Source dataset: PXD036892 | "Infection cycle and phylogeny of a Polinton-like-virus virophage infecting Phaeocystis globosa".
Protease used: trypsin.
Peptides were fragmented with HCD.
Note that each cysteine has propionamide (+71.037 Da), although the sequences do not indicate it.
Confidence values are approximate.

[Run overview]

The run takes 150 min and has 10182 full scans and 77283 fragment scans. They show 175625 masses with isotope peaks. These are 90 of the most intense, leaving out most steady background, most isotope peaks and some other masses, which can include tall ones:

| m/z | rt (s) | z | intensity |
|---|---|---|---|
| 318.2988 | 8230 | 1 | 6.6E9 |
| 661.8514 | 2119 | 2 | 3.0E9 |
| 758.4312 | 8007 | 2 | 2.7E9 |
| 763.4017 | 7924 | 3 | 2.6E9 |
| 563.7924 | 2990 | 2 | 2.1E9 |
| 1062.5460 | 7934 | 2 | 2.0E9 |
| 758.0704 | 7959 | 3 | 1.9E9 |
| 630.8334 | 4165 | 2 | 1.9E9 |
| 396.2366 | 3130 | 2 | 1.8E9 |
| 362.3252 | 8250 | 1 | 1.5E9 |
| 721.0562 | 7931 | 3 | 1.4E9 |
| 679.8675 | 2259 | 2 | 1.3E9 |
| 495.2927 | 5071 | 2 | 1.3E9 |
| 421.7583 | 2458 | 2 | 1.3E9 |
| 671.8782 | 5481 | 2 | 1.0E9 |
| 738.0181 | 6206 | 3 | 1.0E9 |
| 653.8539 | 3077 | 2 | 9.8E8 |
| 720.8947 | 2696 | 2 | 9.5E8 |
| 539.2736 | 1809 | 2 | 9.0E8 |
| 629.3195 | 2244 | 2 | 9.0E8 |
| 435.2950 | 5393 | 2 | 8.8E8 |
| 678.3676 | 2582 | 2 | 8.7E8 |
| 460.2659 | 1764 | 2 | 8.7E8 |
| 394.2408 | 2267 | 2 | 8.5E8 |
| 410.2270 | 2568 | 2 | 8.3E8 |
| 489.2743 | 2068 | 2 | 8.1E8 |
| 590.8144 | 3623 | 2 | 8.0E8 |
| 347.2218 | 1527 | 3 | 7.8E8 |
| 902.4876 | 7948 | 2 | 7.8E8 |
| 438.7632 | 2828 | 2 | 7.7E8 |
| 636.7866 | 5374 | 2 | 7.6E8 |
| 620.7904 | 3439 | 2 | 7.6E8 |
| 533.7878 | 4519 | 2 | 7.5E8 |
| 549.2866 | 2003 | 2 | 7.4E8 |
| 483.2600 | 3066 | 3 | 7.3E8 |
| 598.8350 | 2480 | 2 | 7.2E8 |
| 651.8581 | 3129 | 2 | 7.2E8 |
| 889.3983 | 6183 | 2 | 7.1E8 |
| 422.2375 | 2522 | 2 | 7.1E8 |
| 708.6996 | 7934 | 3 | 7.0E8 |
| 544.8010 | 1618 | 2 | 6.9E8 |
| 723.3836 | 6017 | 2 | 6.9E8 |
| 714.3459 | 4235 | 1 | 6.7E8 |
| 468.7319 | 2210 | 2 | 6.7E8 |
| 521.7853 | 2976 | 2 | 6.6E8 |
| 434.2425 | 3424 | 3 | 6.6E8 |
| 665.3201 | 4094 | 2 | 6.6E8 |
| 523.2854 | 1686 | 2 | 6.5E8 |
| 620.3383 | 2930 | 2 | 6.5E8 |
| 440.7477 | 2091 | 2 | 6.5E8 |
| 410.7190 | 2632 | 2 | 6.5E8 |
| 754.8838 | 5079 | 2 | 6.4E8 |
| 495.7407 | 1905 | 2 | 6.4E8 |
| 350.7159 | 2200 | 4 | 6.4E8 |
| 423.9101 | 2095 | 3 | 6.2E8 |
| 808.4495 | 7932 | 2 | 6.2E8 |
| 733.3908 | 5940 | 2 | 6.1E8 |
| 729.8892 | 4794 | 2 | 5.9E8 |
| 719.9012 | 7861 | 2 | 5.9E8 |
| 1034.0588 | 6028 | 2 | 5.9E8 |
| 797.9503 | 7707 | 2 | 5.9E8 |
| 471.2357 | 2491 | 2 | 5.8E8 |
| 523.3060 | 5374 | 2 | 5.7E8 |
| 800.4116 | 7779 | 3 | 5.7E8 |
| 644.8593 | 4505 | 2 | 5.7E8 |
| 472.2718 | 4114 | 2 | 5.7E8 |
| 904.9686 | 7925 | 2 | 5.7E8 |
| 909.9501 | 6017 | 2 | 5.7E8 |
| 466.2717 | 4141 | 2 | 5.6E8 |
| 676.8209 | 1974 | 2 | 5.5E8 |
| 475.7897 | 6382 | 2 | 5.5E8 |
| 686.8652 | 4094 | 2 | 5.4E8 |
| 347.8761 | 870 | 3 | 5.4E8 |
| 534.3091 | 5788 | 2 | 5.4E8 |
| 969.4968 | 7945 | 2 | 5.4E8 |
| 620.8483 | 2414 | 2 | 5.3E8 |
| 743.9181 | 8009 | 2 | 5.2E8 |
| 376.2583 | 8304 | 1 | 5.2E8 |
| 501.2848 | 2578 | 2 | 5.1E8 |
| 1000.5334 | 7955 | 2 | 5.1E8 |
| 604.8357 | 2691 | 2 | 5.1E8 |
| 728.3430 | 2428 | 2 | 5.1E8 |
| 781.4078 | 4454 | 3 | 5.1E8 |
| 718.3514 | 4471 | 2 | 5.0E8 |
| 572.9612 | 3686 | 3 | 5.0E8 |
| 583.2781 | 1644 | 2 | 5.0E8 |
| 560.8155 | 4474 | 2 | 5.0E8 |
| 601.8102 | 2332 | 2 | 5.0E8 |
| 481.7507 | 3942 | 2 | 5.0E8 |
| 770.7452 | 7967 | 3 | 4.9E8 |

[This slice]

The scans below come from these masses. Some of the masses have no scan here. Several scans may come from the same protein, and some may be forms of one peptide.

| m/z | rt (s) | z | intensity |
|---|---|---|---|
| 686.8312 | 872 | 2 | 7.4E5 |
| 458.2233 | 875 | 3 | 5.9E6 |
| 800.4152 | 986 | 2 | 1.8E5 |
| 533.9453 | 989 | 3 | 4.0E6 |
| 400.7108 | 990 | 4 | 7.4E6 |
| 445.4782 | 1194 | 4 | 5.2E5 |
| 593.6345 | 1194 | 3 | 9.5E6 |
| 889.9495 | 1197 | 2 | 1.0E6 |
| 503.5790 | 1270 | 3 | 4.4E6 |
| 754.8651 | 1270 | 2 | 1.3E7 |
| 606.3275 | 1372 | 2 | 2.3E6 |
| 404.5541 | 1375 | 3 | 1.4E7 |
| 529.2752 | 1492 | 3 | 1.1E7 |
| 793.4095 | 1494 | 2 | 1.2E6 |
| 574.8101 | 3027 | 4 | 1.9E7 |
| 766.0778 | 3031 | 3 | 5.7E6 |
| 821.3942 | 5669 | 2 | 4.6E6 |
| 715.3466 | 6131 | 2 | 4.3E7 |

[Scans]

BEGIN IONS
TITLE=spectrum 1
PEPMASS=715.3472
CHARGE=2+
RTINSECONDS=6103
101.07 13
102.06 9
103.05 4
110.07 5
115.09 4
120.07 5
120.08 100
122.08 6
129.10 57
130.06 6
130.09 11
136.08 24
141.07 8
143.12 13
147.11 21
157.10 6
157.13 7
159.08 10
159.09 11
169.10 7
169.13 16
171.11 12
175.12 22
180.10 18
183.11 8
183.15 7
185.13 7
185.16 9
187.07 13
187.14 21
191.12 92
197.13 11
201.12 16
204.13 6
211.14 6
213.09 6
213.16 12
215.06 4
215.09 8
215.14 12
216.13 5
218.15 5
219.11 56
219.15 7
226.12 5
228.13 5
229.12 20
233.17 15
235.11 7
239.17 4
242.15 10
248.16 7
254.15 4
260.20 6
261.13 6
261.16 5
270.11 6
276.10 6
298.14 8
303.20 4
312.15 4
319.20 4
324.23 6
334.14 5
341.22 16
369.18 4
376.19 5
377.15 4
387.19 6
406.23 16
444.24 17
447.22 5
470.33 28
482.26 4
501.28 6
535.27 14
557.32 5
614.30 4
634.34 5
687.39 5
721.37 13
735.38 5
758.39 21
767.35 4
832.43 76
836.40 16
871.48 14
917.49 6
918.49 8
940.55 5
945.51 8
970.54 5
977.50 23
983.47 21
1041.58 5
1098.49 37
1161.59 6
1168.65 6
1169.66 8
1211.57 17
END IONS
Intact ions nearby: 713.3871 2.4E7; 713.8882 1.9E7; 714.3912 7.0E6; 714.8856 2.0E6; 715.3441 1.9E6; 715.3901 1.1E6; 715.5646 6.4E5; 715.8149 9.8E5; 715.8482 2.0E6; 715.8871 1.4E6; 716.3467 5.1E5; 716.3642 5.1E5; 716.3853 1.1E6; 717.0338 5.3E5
Peak assignments: none made
Match: not identified

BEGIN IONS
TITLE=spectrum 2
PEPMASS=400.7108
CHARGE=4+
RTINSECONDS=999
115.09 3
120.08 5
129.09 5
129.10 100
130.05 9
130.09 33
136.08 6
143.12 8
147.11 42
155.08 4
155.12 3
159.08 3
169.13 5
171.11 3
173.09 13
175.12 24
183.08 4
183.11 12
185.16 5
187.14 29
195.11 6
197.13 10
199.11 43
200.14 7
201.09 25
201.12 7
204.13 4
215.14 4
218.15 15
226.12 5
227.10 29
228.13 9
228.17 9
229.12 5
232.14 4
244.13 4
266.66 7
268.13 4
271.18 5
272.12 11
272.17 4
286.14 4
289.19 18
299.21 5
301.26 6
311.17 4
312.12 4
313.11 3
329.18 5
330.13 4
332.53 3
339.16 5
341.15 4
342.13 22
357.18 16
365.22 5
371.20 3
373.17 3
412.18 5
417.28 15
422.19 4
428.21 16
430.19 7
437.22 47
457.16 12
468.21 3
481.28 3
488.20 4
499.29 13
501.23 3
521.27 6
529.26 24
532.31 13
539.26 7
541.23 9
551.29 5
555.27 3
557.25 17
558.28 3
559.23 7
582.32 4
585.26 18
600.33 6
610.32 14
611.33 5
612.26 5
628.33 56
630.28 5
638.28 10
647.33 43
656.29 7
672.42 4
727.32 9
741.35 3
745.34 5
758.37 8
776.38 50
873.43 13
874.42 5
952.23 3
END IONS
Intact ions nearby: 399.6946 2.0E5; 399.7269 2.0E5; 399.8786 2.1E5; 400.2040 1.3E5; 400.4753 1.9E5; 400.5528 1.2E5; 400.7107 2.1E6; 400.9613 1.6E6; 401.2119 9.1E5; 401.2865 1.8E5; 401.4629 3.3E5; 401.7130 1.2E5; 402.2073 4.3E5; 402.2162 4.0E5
Peak assignments: 129.10 = y1-H2O, 130.09 = y1-NH3, 147.11 = y1, 200.14 = y2-H2O, 201.12 = y2-NH3, 218.15 = y2, 228.17 = b2, 266.66 = y5^2, 271.18 = y3-H2O, 272.12 = internal AEA, 289.19 = y3, 299.21 = b3, 311.17 = internal KAE-H2O, 312.12 = internal EAE-H2O, 329.18 = internal KAE, 330.13 = internal EAE, 342.13 = internal PED, 417.28 = y4, 430.19 = internal DDKA, 437.22 = y8^2, 457.16 = internal PEDD, 481.28 = b5-H2O, 488.20 = internal EDDK, 499.29 = b5, 532.31 = y5, 600.33 = a6, 610.32 = b6-H2O, 628.33 = b6, 647.33 = y6, 656.29 = internal PEDDKA, 758.37 = y7-H2O, 776.38 = y7, 873.43 = y8
Match: VKAEAEVPEDDKAAK, firm

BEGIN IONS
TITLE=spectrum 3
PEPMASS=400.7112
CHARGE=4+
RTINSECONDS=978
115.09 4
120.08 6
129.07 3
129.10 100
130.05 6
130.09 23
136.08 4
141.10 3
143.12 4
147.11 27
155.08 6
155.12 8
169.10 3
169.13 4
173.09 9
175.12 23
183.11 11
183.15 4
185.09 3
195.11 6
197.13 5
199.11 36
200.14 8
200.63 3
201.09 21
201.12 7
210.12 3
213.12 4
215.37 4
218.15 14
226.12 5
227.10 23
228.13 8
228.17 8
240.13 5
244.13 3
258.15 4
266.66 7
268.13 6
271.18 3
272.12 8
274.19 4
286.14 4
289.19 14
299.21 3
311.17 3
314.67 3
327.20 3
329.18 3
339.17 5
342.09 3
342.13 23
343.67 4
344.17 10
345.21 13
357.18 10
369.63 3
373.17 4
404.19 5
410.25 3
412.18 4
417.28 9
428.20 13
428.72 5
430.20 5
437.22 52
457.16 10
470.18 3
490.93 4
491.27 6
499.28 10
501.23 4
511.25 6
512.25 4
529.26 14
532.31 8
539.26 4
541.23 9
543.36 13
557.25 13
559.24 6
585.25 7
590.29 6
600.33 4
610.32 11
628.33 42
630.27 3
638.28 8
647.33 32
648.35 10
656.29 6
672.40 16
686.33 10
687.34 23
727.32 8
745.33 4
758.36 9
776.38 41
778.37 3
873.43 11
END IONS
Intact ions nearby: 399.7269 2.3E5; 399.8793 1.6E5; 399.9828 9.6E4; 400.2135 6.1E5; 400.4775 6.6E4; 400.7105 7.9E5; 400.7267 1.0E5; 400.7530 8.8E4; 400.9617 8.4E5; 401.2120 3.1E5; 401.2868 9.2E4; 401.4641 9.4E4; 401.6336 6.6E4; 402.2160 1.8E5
Same precursor as scan 2 and at about the same time. Recurring here: that scan's y3, y4, y5, y5^2, y6, y7, y8 and y8^2.
Peak assignments: 129.10 = y1-H2O, 130.09 = y1-NH3, 141.10 = b3-H2O^2, 147.11 = y1, 200.14 = y2-H2O, 200.63 = y4-NH3^2, 201.12 = y2-NH3, 218.15 = y2, 228.17 = b2, 258.15 = y5-NH3^2, 266.66 = y5^2, 271.18 = y3-H2O, 272.12 = internal AEA, 289.19 = y3, 299.21 = b3, 311.17 = internal KAE-H2O, 314.67 = b6^2, 329.18 = internal KAE, 342.13 = internal PED, 417.28 = y4, 430.20 = internal DDKA, 437.22 = y8^2, 457.16 = internal PEDD, 499.28 = b5, 532.31 = y5, 585.25 = internal PEDDK, 600.33 = a6, 610.32 = b6-H2O, 628.33 = b6, 647.33 = y6, 758.36 = y7-H2O, 776.38 = y7, 873.43 = y8
Match: VKAEAEVPEDDKAAK, firm

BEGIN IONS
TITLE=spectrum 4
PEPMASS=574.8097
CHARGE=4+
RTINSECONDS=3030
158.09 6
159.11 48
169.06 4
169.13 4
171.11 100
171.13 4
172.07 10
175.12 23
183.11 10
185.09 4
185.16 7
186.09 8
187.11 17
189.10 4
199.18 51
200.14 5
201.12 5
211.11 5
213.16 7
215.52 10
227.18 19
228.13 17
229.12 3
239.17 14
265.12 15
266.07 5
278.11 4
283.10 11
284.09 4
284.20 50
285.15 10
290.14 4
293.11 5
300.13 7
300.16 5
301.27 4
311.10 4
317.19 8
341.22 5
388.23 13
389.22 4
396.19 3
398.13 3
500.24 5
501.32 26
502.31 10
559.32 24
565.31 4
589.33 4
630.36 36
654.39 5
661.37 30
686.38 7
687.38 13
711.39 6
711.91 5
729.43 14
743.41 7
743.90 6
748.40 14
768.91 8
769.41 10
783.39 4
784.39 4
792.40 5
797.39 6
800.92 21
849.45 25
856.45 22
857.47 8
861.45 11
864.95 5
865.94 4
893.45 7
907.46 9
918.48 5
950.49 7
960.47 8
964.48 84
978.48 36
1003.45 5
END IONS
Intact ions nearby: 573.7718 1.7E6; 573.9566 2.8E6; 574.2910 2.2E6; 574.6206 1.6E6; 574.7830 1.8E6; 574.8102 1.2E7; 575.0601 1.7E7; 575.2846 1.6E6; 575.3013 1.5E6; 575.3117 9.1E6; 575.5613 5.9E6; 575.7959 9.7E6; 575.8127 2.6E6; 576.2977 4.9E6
Peak assignments: 158.09 = y1-NH3, 171.11 = b2, 172.07 = internal NG, 175.12 = y1, 185.16 = internal VL-CO, 186.09 = internal GQ, 199.18 = internal LL-CO, 200.14 = internal LN-CO, 201.12 = internal VE-CO, 211.11 = internal VE-H2O, 213.16 = internal VL, 227.18 = internal LL, 228.13 = internal LN, 229.12 = internal VE, 284.20 = b3, 285.15 = internal LNG, 317.19 = y3, 341.22 = internal LLN, 388.23 = y4, 501.32 = y5, 630.36 = y6, 686.38 = y13^2, 729.43 = y7, 743.41 = y14^2, 768.91 = y15-CH4SO^2, 769.41 = y15-CH4SO^2+i, 784.39 = b15^2, 792.40 = y15-NH3^2, 800.92 = y15^2, 861.45 = y17-CH4SO^2, 864.95 = y16^2, 893.45 = y17^2, 907.46 = b9-H2O, 918.48 = y18-CH4SO^2, 950.49 = y18^2, 964.48 = b10-H2O
Match: AVLLNGQDNGGRPM[Oxidation]KVEIAAAR, good; or AVLLNGQDNGGRP[Oxidation]MKVEIAAAR, speculative
The doubt is over which residue is modified.

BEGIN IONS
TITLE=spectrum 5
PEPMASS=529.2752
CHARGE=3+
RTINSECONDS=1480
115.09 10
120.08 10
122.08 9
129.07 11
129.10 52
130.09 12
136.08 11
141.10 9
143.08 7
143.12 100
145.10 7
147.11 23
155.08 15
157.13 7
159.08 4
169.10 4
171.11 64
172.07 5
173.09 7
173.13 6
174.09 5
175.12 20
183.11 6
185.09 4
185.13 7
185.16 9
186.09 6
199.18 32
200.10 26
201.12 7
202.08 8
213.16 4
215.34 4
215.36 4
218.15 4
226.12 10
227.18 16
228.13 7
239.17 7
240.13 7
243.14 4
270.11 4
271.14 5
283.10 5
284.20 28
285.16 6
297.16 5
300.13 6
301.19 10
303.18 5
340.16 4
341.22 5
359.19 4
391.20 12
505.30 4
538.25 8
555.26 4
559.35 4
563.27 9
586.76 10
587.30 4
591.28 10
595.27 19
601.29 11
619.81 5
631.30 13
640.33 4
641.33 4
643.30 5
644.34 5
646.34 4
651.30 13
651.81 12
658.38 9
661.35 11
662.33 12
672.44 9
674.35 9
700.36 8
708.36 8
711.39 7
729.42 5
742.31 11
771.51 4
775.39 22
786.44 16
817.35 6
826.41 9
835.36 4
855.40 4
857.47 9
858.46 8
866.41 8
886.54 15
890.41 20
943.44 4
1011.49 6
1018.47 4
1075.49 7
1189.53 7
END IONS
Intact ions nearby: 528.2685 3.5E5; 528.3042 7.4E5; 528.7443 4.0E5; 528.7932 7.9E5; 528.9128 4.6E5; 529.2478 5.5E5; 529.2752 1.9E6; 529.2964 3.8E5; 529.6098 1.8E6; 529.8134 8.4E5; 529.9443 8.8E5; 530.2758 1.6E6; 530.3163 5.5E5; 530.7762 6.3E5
Relative to scan 4, this peptide measures about 710.41 Da lighter. Shared peaks include scan 4's b2 and b3. Shifted by that mass, divided by the ion's charge: scan 4's y17^2 to 538.25 (y10^2 here), y18^2 to 595.27 (y11^2 here).
Peak assignments: 129.10 = y1-H2O, 130.09 = y1-NH3, 143.12 = a2, 147.11 = y1, 171.11 = b2, 284.20 = b3, 285.16 = internal LNG, 300.13 = internal NGQ, 391.20 = y3, 538.25 = y10^2, 563.27 = y11-CH4SO^2, 586.76 = y11-NH3^2, 587.30 = y5-NH3, 595.27 = y11^2, 619.81 = y12-CH4SO^2, 643.30 = y12-NH3^2, 651.81 = y12^2, 661.35 = y6, 708.36 = y13^2, 711.39 = y7-CH4SO, 775.39 = y7, 826.41 = y8-CH4SO, 890.41 = y8, 1011.49 = y10-CH4SO, 1018.47 = y9, 1075.49 = y10, 1189.53 = y11
Match: AVLLNGQDNGGRPM[Oxidation]K, good; or AVLLNGQDNGGRP[Oxidation]MK, speculative
The doubt is over which residue is modified.

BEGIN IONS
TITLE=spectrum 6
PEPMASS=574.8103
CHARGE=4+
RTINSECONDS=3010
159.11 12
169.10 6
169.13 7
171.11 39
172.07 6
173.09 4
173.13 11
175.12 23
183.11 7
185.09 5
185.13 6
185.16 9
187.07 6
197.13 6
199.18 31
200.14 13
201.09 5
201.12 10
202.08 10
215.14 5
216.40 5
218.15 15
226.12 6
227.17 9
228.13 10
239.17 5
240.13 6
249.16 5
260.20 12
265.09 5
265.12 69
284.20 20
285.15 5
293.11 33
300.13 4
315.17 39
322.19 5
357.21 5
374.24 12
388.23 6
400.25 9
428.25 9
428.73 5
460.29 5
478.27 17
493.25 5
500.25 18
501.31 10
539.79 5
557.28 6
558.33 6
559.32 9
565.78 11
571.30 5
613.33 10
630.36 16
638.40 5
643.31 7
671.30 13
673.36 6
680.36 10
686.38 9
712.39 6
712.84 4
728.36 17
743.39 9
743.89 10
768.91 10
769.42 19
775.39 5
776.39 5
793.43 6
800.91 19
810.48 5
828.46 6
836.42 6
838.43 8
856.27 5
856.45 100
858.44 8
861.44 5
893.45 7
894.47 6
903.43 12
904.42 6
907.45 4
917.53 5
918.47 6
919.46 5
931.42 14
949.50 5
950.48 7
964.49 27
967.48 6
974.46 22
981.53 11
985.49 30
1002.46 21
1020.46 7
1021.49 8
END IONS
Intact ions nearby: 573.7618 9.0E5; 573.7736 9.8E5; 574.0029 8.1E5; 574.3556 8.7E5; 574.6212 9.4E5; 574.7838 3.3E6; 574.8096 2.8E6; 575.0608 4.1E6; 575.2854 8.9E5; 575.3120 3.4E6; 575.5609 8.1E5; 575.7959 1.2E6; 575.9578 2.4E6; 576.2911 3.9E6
Same precursor as scan 4 and at about the same time. The peaks in common include that scan's y4, y5, y6, y13^2, y14^2, y15^2, y17^2 and y18^2.
Peak assignments: 171.11 = b2, 175.12 = y1, 284.20 = b3, 285.15 = internal LNG, 300.13 = internal NGQ, 357.21 = internal KVE, 388.23 = y4, 501.31 = y5, 613.33 = y6-NH3, 630.36 = y6, 686.38 = y13^2, 712.39 = y7-NH3, 743.39 = y14^2, 743.89 = y14^2+i, 768.91 = y15-CH4SO^2, 775.39 = b15-H2O^2, 793.43 = b8-H2O, 800.91 = y15^2, 893.45 = y17^2, 907.45 = b9-H2O, 918.47 = y18-CH4SO^2, 950.48 = y18^2, 964.49 = b10-H2O, 981.53 = b19-H2O^2, 1021.49 = b11-H2O
Match: AVLLNGQDNGGRPM[Oxidation]KVEIAAAR, good; or AVLLNGQDNGGRP[Oxidation]MKVEIAAAR, speculative
The doubt is over which residue is modified.

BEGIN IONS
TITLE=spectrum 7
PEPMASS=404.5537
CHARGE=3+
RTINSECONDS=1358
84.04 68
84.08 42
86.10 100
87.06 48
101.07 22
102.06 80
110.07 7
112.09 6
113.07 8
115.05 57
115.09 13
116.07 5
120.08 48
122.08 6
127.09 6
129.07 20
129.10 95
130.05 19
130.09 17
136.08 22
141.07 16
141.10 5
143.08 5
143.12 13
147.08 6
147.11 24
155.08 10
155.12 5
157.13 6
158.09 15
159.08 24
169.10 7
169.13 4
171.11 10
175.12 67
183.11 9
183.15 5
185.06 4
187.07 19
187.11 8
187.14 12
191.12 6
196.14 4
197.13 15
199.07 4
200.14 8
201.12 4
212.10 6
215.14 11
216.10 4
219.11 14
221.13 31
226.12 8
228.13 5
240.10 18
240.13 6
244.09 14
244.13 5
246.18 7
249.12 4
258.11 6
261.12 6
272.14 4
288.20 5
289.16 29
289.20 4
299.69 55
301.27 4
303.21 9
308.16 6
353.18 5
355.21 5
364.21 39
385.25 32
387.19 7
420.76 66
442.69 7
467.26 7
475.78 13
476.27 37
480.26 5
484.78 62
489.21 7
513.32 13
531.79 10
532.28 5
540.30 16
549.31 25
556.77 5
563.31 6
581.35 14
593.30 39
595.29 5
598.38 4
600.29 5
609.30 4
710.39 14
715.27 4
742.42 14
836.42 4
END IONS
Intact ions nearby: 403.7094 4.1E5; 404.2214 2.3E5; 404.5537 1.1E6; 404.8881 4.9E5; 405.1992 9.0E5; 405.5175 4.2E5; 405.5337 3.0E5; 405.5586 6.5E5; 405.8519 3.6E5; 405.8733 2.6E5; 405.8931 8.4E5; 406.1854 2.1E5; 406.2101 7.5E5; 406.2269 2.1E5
Peak assignments: 84.04 = immonium E-H2O, 86.10 = immonium L/I, 87.06 = a2, 101.07 = immonium Q, 102.06 = immonium E, 112.09 = immonium R-NH3, 115.05 = b2, 158.09 = y1-NH3, 175.12 = y1, 216.10 = a3, 244.09 = b3, 288.20 = y2, 299.69 = y5^2, 355.21 = y6-H2O^2, 364.21 = y6^2, 385.25 = y3, 420.76 = y7^2, 475.78 = y8-H2O^2, 476.27 = y8-NH3^2, 484.78 = y8^2, 540.30 = y9-H2O^2, 549.31 = y9^2, 581.35 = y5-NH3, 598.38 = y5, 710.39 = y6-NH3
Match: GGEQLEGRPIR, firm

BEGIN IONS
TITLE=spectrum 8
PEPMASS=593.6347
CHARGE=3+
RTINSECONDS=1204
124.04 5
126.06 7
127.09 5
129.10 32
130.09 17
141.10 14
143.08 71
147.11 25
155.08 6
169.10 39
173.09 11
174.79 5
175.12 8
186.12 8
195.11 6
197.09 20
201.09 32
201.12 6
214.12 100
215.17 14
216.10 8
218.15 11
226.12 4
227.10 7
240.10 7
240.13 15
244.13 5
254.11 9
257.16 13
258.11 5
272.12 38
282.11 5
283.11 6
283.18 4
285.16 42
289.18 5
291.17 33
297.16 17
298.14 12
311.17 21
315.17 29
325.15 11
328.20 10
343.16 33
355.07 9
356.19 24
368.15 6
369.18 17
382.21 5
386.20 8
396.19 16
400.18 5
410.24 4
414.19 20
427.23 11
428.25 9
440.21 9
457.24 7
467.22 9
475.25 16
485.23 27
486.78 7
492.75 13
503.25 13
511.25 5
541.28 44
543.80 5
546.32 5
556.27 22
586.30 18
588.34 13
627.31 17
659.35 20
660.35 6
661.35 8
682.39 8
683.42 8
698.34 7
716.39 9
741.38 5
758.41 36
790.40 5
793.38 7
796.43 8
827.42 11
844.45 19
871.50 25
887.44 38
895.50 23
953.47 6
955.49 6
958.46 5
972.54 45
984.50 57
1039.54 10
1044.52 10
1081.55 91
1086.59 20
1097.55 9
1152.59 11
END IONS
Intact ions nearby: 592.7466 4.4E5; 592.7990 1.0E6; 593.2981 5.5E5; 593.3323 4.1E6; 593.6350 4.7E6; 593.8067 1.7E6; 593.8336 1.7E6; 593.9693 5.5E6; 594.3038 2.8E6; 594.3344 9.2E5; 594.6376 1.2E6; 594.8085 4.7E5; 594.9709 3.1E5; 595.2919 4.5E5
Peak assignments: 129.10 = y1-H2O, 130.09 = y1-NH3, 147.11 = y1, 173.09 = a2, 201.09 = b2, 201.12 = y2-NH3, 214.12 = internal AAA, 218.15 = y2, 240.13 = internal AAP, 244.13 = a3, 254.11 = b3-H2O, 272.12 = b3, 285.16 = internal AAAA, 289.18 = y3, 311.17 = internal AAAP, 315.17 = a4, 325.15 = b4-H2O, 343.16 = b4, 386.20 = a5, 396.19 = b5-H2O, 414.19 = b5, 457.24 = a6, 467.22 = b6-H2O, 485.23 = b6, 492.75 = y9^2, 541.28 = y10^2, 546.32 = y5, 556.27 = b7, 627.31 = b8, 661.35 = y6, 698.34 = b9, 790.40 = y7, 887.44 = y8, 984.50 = y9, 1081.55 = y10, 1152.59 = y11
Match: EAAAAAAAAPPPEDEKAAK, firm

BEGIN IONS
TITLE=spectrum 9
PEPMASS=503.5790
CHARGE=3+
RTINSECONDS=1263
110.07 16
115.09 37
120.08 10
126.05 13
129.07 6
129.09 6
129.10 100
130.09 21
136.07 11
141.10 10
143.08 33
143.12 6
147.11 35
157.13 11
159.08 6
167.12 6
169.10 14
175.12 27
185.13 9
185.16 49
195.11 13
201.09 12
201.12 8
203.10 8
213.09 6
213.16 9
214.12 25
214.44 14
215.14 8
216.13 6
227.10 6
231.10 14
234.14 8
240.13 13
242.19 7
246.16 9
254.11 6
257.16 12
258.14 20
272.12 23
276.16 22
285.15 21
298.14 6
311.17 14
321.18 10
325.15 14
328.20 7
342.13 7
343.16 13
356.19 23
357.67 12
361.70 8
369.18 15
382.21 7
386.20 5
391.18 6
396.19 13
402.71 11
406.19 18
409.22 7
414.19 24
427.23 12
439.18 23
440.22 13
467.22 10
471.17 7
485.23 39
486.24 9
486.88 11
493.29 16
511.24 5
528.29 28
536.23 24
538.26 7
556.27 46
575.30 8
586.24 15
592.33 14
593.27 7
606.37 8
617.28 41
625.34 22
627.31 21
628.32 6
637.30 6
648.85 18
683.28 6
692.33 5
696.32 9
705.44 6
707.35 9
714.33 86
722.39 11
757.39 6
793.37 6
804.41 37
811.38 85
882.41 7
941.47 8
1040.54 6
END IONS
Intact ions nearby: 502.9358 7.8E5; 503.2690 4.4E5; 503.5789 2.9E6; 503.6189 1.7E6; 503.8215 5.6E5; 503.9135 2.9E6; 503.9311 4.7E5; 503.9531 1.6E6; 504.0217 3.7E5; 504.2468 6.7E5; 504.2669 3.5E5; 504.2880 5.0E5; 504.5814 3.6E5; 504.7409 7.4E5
Relative to scan 8, this peptide measures about 270.17 Da lighter. Shared peaks include that scan's b2, b3, b4, b5, b6, b7, b8 and y1. Shifted by that mass, divided by the ion's charge: scan 8's y5 to 276.16 (y2 here), y6 to 391.18 (y3 here), y8 to 617.28 (y5 here), y9 to 714.33 (y6 here), y9^2 to 357.67 (y6^2 here).
Peak assignments: 129.10 = y1-H2O, 130.09 = y1-NH3, 147.11 = y1, 201.09 = b2, 214.12 = internal AAA, 240.13 = internal AAP, 254.11 = b3-H2O, 258.14 = y2-H2O, 272.12 = b3, 276.16 = y2, 285.15 = internal AAAA, 311.17 = internal AAAP, 325.15 = b4-H2O, 342.13 = internal PED, 343.16 = b4, 357.67 = y6^2, 386.20 = a5, 391.18 = y3, 396.19 = b5-H2O, 406.19 = y7^2, 414.19 = b5, 439.18 = internal PPED, 467.22 = b6-H2O, 471.17 = internal PEDE, 485.23 = b6, 536.23 = internal PPPED, 538.26 = b7-H2O, 556.27 = b7, 617.28 = y5, 627.31 = b8, 696.32 = y6-H2O, 714.33 = y6, 793.37 = y7-H2O, 811.38 = y7, 882.41 = y8
Match: EAAAAAAAAPPPEDEK, firm

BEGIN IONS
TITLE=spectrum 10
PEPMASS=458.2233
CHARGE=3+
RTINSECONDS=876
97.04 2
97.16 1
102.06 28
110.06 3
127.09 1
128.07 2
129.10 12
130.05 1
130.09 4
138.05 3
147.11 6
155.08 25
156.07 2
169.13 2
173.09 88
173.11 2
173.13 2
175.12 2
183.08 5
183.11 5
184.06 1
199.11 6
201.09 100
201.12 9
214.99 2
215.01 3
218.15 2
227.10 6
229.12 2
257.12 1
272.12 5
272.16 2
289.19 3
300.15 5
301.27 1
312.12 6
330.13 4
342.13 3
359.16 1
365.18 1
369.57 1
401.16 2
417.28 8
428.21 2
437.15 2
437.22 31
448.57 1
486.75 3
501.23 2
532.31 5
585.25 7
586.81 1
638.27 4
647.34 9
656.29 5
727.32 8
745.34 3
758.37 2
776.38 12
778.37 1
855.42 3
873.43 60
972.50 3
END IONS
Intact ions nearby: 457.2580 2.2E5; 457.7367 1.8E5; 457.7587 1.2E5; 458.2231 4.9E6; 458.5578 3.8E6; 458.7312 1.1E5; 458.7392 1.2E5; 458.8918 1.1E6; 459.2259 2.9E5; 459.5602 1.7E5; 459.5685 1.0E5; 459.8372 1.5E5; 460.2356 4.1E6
Relative to scan 2, this peptide measures about 227.17 Da lighter. Shared peaks include that scan's y2, y3, y4, y5, y6, y7, y8 and y8^2. Shifted by that mass: that scan's b5 to 272.12 (b3 here), b6 to 401.16 (b4 here).
Peak assignments: 102.06 = immonium E, 129.10 = y1-H2O, 130.09 = y1-NH3, 147.11 = y1, 173.09 = a2, 183.08 = b2-H2O, 199.11 = internal PE-CO, 201.09 = b2, 201.12 = y2-NH3, 218.15 = y2, 227.10 = internal PE, 229.12 = internal EV, 272.12 = b3, 272.16 = y3-NH3, 289.19 = y3, 300.15 = internal AEV, 312.12 = internal EAE-H2O, 330.13 = internal EAE, 342.13 = internal PED, 359.16 = internal DDK, 401.16 = b4, 417.28 = y4, 428.21 = y8-H2O^2, 437.22 = y8^2, 486.75 = y9^2, 532.31 = y5, 585.25 = internal PEDDK, 647.34 = y6, 656.29 = internal PEDDKA, 758.37 = y7-H2O, 776.38 = y7, 855.42 = y8-H2O, 873.43 = y8, 972.50 = y9
Match: AEAEVPEDDKAAK, firm

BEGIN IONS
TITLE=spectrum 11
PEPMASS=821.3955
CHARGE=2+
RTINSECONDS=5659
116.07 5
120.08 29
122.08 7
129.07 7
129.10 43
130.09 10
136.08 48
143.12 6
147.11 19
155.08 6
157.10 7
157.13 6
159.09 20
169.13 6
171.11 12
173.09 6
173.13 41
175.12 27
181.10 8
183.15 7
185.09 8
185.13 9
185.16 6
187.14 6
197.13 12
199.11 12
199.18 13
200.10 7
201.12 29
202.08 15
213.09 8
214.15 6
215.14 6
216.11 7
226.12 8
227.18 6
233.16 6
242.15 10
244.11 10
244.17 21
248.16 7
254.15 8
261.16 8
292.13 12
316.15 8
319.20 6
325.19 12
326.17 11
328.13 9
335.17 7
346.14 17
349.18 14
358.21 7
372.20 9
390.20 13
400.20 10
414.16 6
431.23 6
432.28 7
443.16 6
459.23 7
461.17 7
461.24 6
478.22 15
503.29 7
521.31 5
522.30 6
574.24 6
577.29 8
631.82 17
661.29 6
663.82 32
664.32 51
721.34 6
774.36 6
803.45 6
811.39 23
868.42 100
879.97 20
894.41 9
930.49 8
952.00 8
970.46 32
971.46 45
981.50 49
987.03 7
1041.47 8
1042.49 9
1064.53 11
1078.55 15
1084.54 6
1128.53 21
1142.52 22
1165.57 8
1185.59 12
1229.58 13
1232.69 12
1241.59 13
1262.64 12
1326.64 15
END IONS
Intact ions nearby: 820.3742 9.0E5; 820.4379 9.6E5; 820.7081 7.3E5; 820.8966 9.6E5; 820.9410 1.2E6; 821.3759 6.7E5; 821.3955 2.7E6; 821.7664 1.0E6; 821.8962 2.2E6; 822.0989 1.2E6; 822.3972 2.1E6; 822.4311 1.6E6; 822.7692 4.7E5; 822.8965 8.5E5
Peak assignments: 120.08 = immonium F, 129.10 = a2, 130.09 = y1-NH3, 147.11 = y1, 157.10 = b2, 159.09 = immonium W, 372.20 = a4, 400.20 = b4, 894.41 = y8, 1041.47 = y9, 1142.52 = y10, 1241.59 = y11
Match: GVGWVTFSSTEEVDK with an M+1 precursor, good

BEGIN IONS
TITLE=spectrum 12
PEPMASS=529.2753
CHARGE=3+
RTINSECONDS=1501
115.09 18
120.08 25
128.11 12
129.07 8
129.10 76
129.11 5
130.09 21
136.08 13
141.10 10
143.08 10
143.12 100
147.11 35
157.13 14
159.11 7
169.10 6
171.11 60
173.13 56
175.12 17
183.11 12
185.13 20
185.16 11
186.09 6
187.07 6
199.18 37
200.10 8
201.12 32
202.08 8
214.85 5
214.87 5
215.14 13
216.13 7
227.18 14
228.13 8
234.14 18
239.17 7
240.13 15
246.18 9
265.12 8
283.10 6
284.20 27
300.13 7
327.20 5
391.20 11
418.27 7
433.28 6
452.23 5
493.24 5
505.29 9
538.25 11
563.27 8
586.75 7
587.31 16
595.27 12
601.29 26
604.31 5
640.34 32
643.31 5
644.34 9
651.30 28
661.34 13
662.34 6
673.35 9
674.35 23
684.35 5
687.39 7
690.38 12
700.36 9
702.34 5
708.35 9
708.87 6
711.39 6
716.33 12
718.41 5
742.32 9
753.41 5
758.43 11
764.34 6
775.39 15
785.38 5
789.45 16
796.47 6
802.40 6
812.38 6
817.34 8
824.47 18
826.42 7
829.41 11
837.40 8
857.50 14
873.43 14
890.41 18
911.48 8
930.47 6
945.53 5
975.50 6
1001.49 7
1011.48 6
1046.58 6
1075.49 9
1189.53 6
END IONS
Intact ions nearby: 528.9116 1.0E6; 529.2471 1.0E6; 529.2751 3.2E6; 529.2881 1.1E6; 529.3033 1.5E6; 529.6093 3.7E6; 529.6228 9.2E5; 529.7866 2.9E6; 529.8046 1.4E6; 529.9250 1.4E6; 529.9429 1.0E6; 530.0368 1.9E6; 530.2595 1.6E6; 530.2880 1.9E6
Same precursor as scan 5 and at about the same time. Recurring here: that scan's y6, y7, y8, y10, y10^2, y11, y11^2 and y13^2.
Peak assignments: 129.10 = y1-H2O, 129.11 = immonium R, 130.09 = y1-NH3, 143.12 = a2, 147.11 = y1, 171.11 = b2, 284.20 = b3, 300.13 = internal NGQ, 327.20 = y3-CH4SO, 391.20 = y3, 538.25 = y10^2, 563.27 = y11-CH4SO^2, 586.75 = y11-NH3^2, 595.27 = y11^2, 661.34 = y6, 708.35 = y13^2, 711.39 = y7-CH4SO, 775.39 = y7, 826.42 = y8-CH4SO, 890.41 = y8, 1075.49 = y10, 1189.53 = y11
Match: AVLLNGQDNGGRPM[Oxidation]K, good; or AVLLNGQDNGGRP[Oxidation]MK, speculative
The doubt is over which residue is modified.

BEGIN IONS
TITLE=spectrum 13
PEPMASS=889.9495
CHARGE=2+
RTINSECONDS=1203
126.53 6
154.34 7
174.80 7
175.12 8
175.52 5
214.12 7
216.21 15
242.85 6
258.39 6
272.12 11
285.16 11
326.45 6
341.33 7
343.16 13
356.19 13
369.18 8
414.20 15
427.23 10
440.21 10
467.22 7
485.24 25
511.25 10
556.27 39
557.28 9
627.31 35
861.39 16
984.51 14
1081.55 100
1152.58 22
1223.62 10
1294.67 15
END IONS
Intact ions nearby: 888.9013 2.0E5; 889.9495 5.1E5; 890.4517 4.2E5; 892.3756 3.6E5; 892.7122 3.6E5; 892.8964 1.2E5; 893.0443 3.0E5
The same neutral mass as scan 8, in a different charge state and at about the same time. Shared peaks include that scan's b4, b5, b6, b7, b8, y9, y10 and y11.
Peak assignments: 214.12 = internal AAA, 272.12 = b3, 285.16 = internal AAAA, 343.16 = b4, 414.20 = b5, 467.22 = b6-H2O, 485.24 = b6, 556.27 = b7, 627.31 = b8, 984.51 = y9, 1081.55 = y10, 1152.58 = y11, 1223.62 = y12, 1294.67 = y13
Match: EAAAAAAAAPPPEDEKAAK, good

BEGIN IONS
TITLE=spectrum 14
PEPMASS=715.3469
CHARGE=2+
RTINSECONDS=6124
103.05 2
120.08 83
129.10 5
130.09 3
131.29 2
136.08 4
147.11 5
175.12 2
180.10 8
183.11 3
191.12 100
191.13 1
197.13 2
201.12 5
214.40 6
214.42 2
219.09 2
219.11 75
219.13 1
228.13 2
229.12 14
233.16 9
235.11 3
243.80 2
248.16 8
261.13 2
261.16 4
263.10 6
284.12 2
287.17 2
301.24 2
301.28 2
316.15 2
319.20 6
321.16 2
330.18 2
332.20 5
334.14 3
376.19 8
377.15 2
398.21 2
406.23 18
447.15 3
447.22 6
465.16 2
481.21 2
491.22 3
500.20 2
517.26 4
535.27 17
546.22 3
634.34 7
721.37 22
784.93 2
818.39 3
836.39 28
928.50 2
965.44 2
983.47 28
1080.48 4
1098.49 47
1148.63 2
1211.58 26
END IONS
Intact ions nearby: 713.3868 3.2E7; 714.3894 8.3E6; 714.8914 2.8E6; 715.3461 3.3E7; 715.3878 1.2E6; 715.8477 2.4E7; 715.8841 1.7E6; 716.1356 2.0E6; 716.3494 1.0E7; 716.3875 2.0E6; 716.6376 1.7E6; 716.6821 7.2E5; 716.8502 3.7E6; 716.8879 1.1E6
Peak assignments: none made
Match: none found

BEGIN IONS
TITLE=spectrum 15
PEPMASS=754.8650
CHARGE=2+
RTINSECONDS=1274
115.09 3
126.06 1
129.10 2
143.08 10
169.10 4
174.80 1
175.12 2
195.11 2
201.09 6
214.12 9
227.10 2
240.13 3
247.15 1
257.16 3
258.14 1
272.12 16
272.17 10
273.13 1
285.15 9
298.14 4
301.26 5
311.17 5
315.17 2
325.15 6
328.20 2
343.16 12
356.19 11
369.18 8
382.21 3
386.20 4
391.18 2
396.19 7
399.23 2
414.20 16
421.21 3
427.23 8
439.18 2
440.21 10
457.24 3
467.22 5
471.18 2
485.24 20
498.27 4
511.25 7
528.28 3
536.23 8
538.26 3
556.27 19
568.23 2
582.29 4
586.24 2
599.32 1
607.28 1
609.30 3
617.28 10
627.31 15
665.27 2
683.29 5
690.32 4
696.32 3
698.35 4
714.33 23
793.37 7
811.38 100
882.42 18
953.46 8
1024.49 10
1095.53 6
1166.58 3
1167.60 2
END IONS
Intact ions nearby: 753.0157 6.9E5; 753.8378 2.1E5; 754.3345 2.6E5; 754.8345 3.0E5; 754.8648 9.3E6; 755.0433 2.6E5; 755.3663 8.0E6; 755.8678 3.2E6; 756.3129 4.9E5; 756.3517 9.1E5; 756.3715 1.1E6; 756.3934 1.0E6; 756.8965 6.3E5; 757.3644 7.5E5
The same neutral mass as scan 9, in a different charge state and at about the same time. Shared peaks include that scan's b6, b7, b8, y3, y5, y6, y7 and y8.
Peak assignments: 115.09 = internal AA-CO, 129.10 = y1-H2O, 143.08 = internal AA, 169.10 = internal AP, 195.11 = internal PP, 201.09 = b2, 214.12 = internal AAA, 227.10 = internal PE, 240.13 = internal AAP, 258.14 = y2-H2O, 272.12 = b3, 285.15 = internal AAAA, 311.17 = internal AAAP, 315.17 = a4, 325.15 = b4-H2O, 343.16 = b4, 386.20 = a5, 391.18 = y3, 396.19 = b5-H2O, 414.20 = b5, 421.21 = internal PPPE, 439.18 = internal PPED, 467.22 = b6-H2O, 485.24 = b6, 528.28 = a7, 536.23 = internal PPPED, 538.26 = b7-H2O, 556.27 = b7, 599.32 = a8, 609.30 = b8-H2O, 617.28 = y5, 627.31 = b8, 665.27 = internal PPPEDE, 696.32 = y6-H2O, 698.35 = b9, 714.33 = y6, 793.37 = y7-H2O, 811.38 = y7, 882.42 = y8, 953.46 = y9, 1024.49 = y10, 1095.53 = y11, 1166.58 = y12
Match: EAAAAAAAAPPPEDEK, firm

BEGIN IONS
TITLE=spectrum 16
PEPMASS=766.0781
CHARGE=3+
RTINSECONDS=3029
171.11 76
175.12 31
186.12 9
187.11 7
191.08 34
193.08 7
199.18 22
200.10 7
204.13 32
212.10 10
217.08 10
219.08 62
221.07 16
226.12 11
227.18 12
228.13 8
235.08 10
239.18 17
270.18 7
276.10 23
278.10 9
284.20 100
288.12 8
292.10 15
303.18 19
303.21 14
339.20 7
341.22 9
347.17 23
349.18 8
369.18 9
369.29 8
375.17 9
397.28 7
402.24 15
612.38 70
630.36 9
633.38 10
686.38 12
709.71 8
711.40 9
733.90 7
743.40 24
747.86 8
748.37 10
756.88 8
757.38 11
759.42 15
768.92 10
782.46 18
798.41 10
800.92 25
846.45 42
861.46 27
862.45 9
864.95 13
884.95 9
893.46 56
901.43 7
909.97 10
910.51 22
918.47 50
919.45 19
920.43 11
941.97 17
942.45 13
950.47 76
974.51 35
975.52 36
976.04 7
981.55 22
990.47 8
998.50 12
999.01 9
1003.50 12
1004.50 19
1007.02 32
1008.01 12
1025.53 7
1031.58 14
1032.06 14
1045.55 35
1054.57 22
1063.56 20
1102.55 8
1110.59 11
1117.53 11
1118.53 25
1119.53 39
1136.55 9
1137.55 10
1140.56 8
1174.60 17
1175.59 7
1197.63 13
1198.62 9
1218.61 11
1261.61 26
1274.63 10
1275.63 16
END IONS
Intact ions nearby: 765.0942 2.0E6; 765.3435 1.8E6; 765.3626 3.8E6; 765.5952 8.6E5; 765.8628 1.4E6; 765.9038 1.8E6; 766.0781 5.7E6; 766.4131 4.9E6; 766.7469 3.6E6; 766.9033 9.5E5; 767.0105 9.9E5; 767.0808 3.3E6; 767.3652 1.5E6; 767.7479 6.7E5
The same neutral mass as scan 6, in a different charge state and at about the same time. Shared peaks include that scan's b3, y1, y6, y13^2, y14^2, y15^2, y17^2 and y18^2.
Peak assignments: 171.11 = b2, 175.12 = y1, 284.20 = b3, 341.22 = internal LLN, 369.29 = a4, 397.28 = b4, 630.36 = y6, 686.38 = y13^2, 711.40 = y14-CH4SO^2, 743.40 = y14^2, 768.92 = y15-CH4SO^2, 800.92 = y15^2, 861.46 = y17-CH4SO^2, 864.95 = y16^2, 884.95 = y17-NH3^2, 893.46 = y17^2, 918.47 = y18-CH4SO^2, 950.47 = y18^2, 998.50 = y19-NH3^2, 1007.02 = y19^2, 1063.56 = y20^2
Match: AVLLNGQDNGGRPM[Oxidation]KVEIAAAR, good; or AVLLNGQDNGGRP[Oxidation]MKVEIAAAR, speculative
The doubt is over which residue is modified.

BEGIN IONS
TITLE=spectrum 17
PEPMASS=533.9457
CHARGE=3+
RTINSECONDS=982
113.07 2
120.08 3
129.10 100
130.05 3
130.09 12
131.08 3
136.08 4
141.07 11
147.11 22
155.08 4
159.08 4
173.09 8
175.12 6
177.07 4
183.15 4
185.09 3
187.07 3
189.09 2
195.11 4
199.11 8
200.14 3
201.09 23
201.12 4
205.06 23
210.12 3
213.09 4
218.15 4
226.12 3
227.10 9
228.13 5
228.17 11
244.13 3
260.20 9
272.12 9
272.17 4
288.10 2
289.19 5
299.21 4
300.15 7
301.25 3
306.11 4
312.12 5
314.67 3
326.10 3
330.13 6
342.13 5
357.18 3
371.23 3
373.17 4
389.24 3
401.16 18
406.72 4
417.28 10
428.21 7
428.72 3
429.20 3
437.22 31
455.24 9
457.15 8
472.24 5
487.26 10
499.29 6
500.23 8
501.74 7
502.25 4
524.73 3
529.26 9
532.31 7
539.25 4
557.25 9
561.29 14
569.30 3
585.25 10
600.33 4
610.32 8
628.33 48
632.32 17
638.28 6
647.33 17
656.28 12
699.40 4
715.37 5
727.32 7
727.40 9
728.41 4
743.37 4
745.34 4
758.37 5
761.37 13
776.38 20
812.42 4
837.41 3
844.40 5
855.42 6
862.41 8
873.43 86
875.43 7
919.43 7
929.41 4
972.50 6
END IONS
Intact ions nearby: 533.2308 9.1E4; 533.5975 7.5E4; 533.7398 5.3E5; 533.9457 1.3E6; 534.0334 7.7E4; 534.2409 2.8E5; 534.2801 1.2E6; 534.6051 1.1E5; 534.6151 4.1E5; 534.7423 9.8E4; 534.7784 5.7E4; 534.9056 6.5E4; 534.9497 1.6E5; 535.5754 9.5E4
Same neutral mass as scan 3, at another charge and at about the same time. The peaks in common include scan 3's y2, y3, y4, y5, y6, y7, y8 and y8^2.
Peak assignments: 129.10 = y1-H2O, 130.09 = y1-NH3, 147.11 = y1, 200.14 = y2-H2O, 201.12 = y2-NH3, 218.15 = y2, 228.17 = b2, 272.12 = internal AEA, 289.19 = y3, 299.21 = b3, 300.15 = internal AEV, 312.12 = internal EAE-H2O, 314.67 = b6^2, 330.13 = internal EAE, 342.13 = internal PED, 401.16 = internal AEAE, 417.28 = y4, 437.22 = y8^2, 457.15 = internal PEDD, 499.29 = b5, 532.31 = y5, 585.25 = internal PEDDK, 600.33 = a6, 610.32 = b6-H2O, 628.33 = b6, 647.33 = y6, 699.40 = a7, 727.40 = b7, 758.37 = y7-H2O, 776.38 = y7, 855.42 = y8-H2O, 873.43 = y8, 972.50 = y9
Match: VKAEAEVPEDDKAAK, firm

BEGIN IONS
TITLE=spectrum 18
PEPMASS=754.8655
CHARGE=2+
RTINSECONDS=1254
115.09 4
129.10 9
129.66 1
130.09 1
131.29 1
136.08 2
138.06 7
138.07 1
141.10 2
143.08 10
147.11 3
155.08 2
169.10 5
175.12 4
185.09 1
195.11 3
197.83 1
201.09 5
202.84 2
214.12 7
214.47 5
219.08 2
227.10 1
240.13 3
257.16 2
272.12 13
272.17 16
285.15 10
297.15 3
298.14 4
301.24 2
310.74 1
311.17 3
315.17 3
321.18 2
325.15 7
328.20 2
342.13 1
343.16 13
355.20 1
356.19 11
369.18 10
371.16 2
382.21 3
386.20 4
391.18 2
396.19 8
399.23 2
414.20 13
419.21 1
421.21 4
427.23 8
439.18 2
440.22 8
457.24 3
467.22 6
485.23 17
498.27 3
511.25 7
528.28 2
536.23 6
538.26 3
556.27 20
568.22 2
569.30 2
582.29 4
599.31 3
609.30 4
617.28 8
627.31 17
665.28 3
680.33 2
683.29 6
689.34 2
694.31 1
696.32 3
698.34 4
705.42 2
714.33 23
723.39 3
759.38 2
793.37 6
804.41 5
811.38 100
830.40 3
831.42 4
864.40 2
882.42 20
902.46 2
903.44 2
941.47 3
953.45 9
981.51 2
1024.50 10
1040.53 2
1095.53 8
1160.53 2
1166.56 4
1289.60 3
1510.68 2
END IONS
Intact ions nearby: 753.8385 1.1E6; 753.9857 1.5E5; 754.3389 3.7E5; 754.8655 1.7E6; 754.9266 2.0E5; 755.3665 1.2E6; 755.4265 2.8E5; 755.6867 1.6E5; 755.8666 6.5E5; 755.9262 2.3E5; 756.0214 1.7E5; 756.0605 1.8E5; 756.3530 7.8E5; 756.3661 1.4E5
The same precursor as scan 15 and at about the same time. Recurring here: that scan's y5, y6, y7, y8, y9, y10, y11 and y12.
Peak assignments: 115.09 = internal AA-CO, 129.10 = y1-H2O, 130.09 = y1-NH3, 141.10 = internal AP-CO, 143.08 = internal AA, 147.11 = y1, 169.10 = internal AP, 195.11 = internal PP, 201.09 = b2, 214.12 = internal AAA, 227.10 = internal PE, 240.13 = internal AAP, 272.12 = b3, 285.15 = internal AAAA, 311.17 = internal AAAP, 315.17 = a4, 325.15 = b4-H2O, 342.13 = internal PED, 343.16 = b4, 386.20 = a5, 391.18 = y3, 396.19 = b5-H2O, 414.20 = b5, 421.21 = internal PPPE, 439.18 = internal PPED, 457.24 = a6, 467.22 = b6-H2O, 485.23 = b6, 528.28 = a7, 536.23 = internal PPPED, 538.26 = b7-H2O, 556.27 = b7, 568.22 = internal PPEDE, 599.31 = a8, 609.30 = b8-H2O, 617.28 = y5, 627.31 = b8, 665.28 = internal PPPEDE, 680.33 = b9-H2O, 696.32 = y6-H2O, 698.34 = b9, 714.33 = y6, 793.37 = y7-H2O, 811.38 = y7, 864.40 = y8-H2O, 882.42 = y8, 953.45 = y9, 1024.50 = y10, 1095.53 = y11, 1166.56 = y12
Match: EAAAAAAAAPPPEDEK, firm

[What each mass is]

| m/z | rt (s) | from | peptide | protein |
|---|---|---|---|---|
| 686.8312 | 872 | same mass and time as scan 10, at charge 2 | AEAEVPEDDKAAK | RRM domain-containing protein (A0A7S0I2A3) |
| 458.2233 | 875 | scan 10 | AEAEVPEDDKAAK | RRM domain-containing protein (A0A7S0I2A3) |
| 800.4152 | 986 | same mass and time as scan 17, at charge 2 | VKAEAEVPEDDKAAK | RRM domain-containing protein (A0A7S0I2A3) |
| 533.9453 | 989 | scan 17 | VKAEAEVPEDDKAAK | RRM domain-containing protein (A0A7S0I2A3) |
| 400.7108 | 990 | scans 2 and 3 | VKAEAEVPEDDKAAK | RRM domain-containing protein (A0A7S0I2A3) |
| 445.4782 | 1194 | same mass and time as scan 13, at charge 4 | EAAAAAAAAPPPEDEKAAK | RRM domain-containing protein (A0A7S0I2A3) |
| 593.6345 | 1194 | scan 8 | EAAAAAAAAPPPEDEKAAK | RRM domain-containing protein (A0A7S0I2A3) |
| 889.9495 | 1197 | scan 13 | EAAAAAAAAPPPEDEKAAK | RRM domain-containing protein (A0A7S0I2A3) |
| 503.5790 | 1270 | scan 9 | EAAAAAAAAPPPEDEK | RRM domain-containing protein (A0A7S0I2A3) |
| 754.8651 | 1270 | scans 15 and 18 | EAAAAAAAAPPPEDEK | RRM domain-containing protein (A0A7S0I2A3) |
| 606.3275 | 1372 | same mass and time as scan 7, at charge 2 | GGEQLEGRPIR | RRM domain-containing protein (A0A7S0I2A3) |
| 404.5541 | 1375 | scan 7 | GGEQLEGRPIR | RRM domain-containing protein (A0A7S0I2A3) |
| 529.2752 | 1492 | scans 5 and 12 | AVLLNGQDNGGRPM[Oxidation]K (site uncertain) | RRM domain-containing protein (A0A7S0I2A3) |
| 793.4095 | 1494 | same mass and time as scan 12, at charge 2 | AVLLNGQDNGGRPM[Oxidation]K (site uncertain) | RRM domain-containing protein (A0A7S0I2A3) |
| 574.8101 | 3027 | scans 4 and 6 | AVLLNGQDNGGRPM[Oxidation]KVEIAAAR (site uncertain) | RRM domain-containing protein (A0A7S0I2A3) |
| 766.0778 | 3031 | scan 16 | AVLLNGQDNGGRPM[Oxidation]KVEIAAAR (site uncertain) | RRM domain-containing protein (A0A7S0I2A3) |
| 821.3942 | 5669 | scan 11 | GVGWVTFSSTEEVDK with an M+1 precursor | RRM domain-containing protein (A0A7S0I2A3) |
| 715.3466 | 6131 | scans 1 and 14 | no label | - |

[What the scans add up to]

- Scans 2, 3, 4, 5, 6, 7, 8, 9, 10, 11, 12, 13, 15, 16, 17 and 18: 8 peptides of RRM domain-containing protein (PANT1444_LOCUS19668, A0A7S0I2A3, Phaeocystis antarctica). These scans cover residues 31-45, 58-76, 182-203, 368-382 and 387-397 of its 417 residues.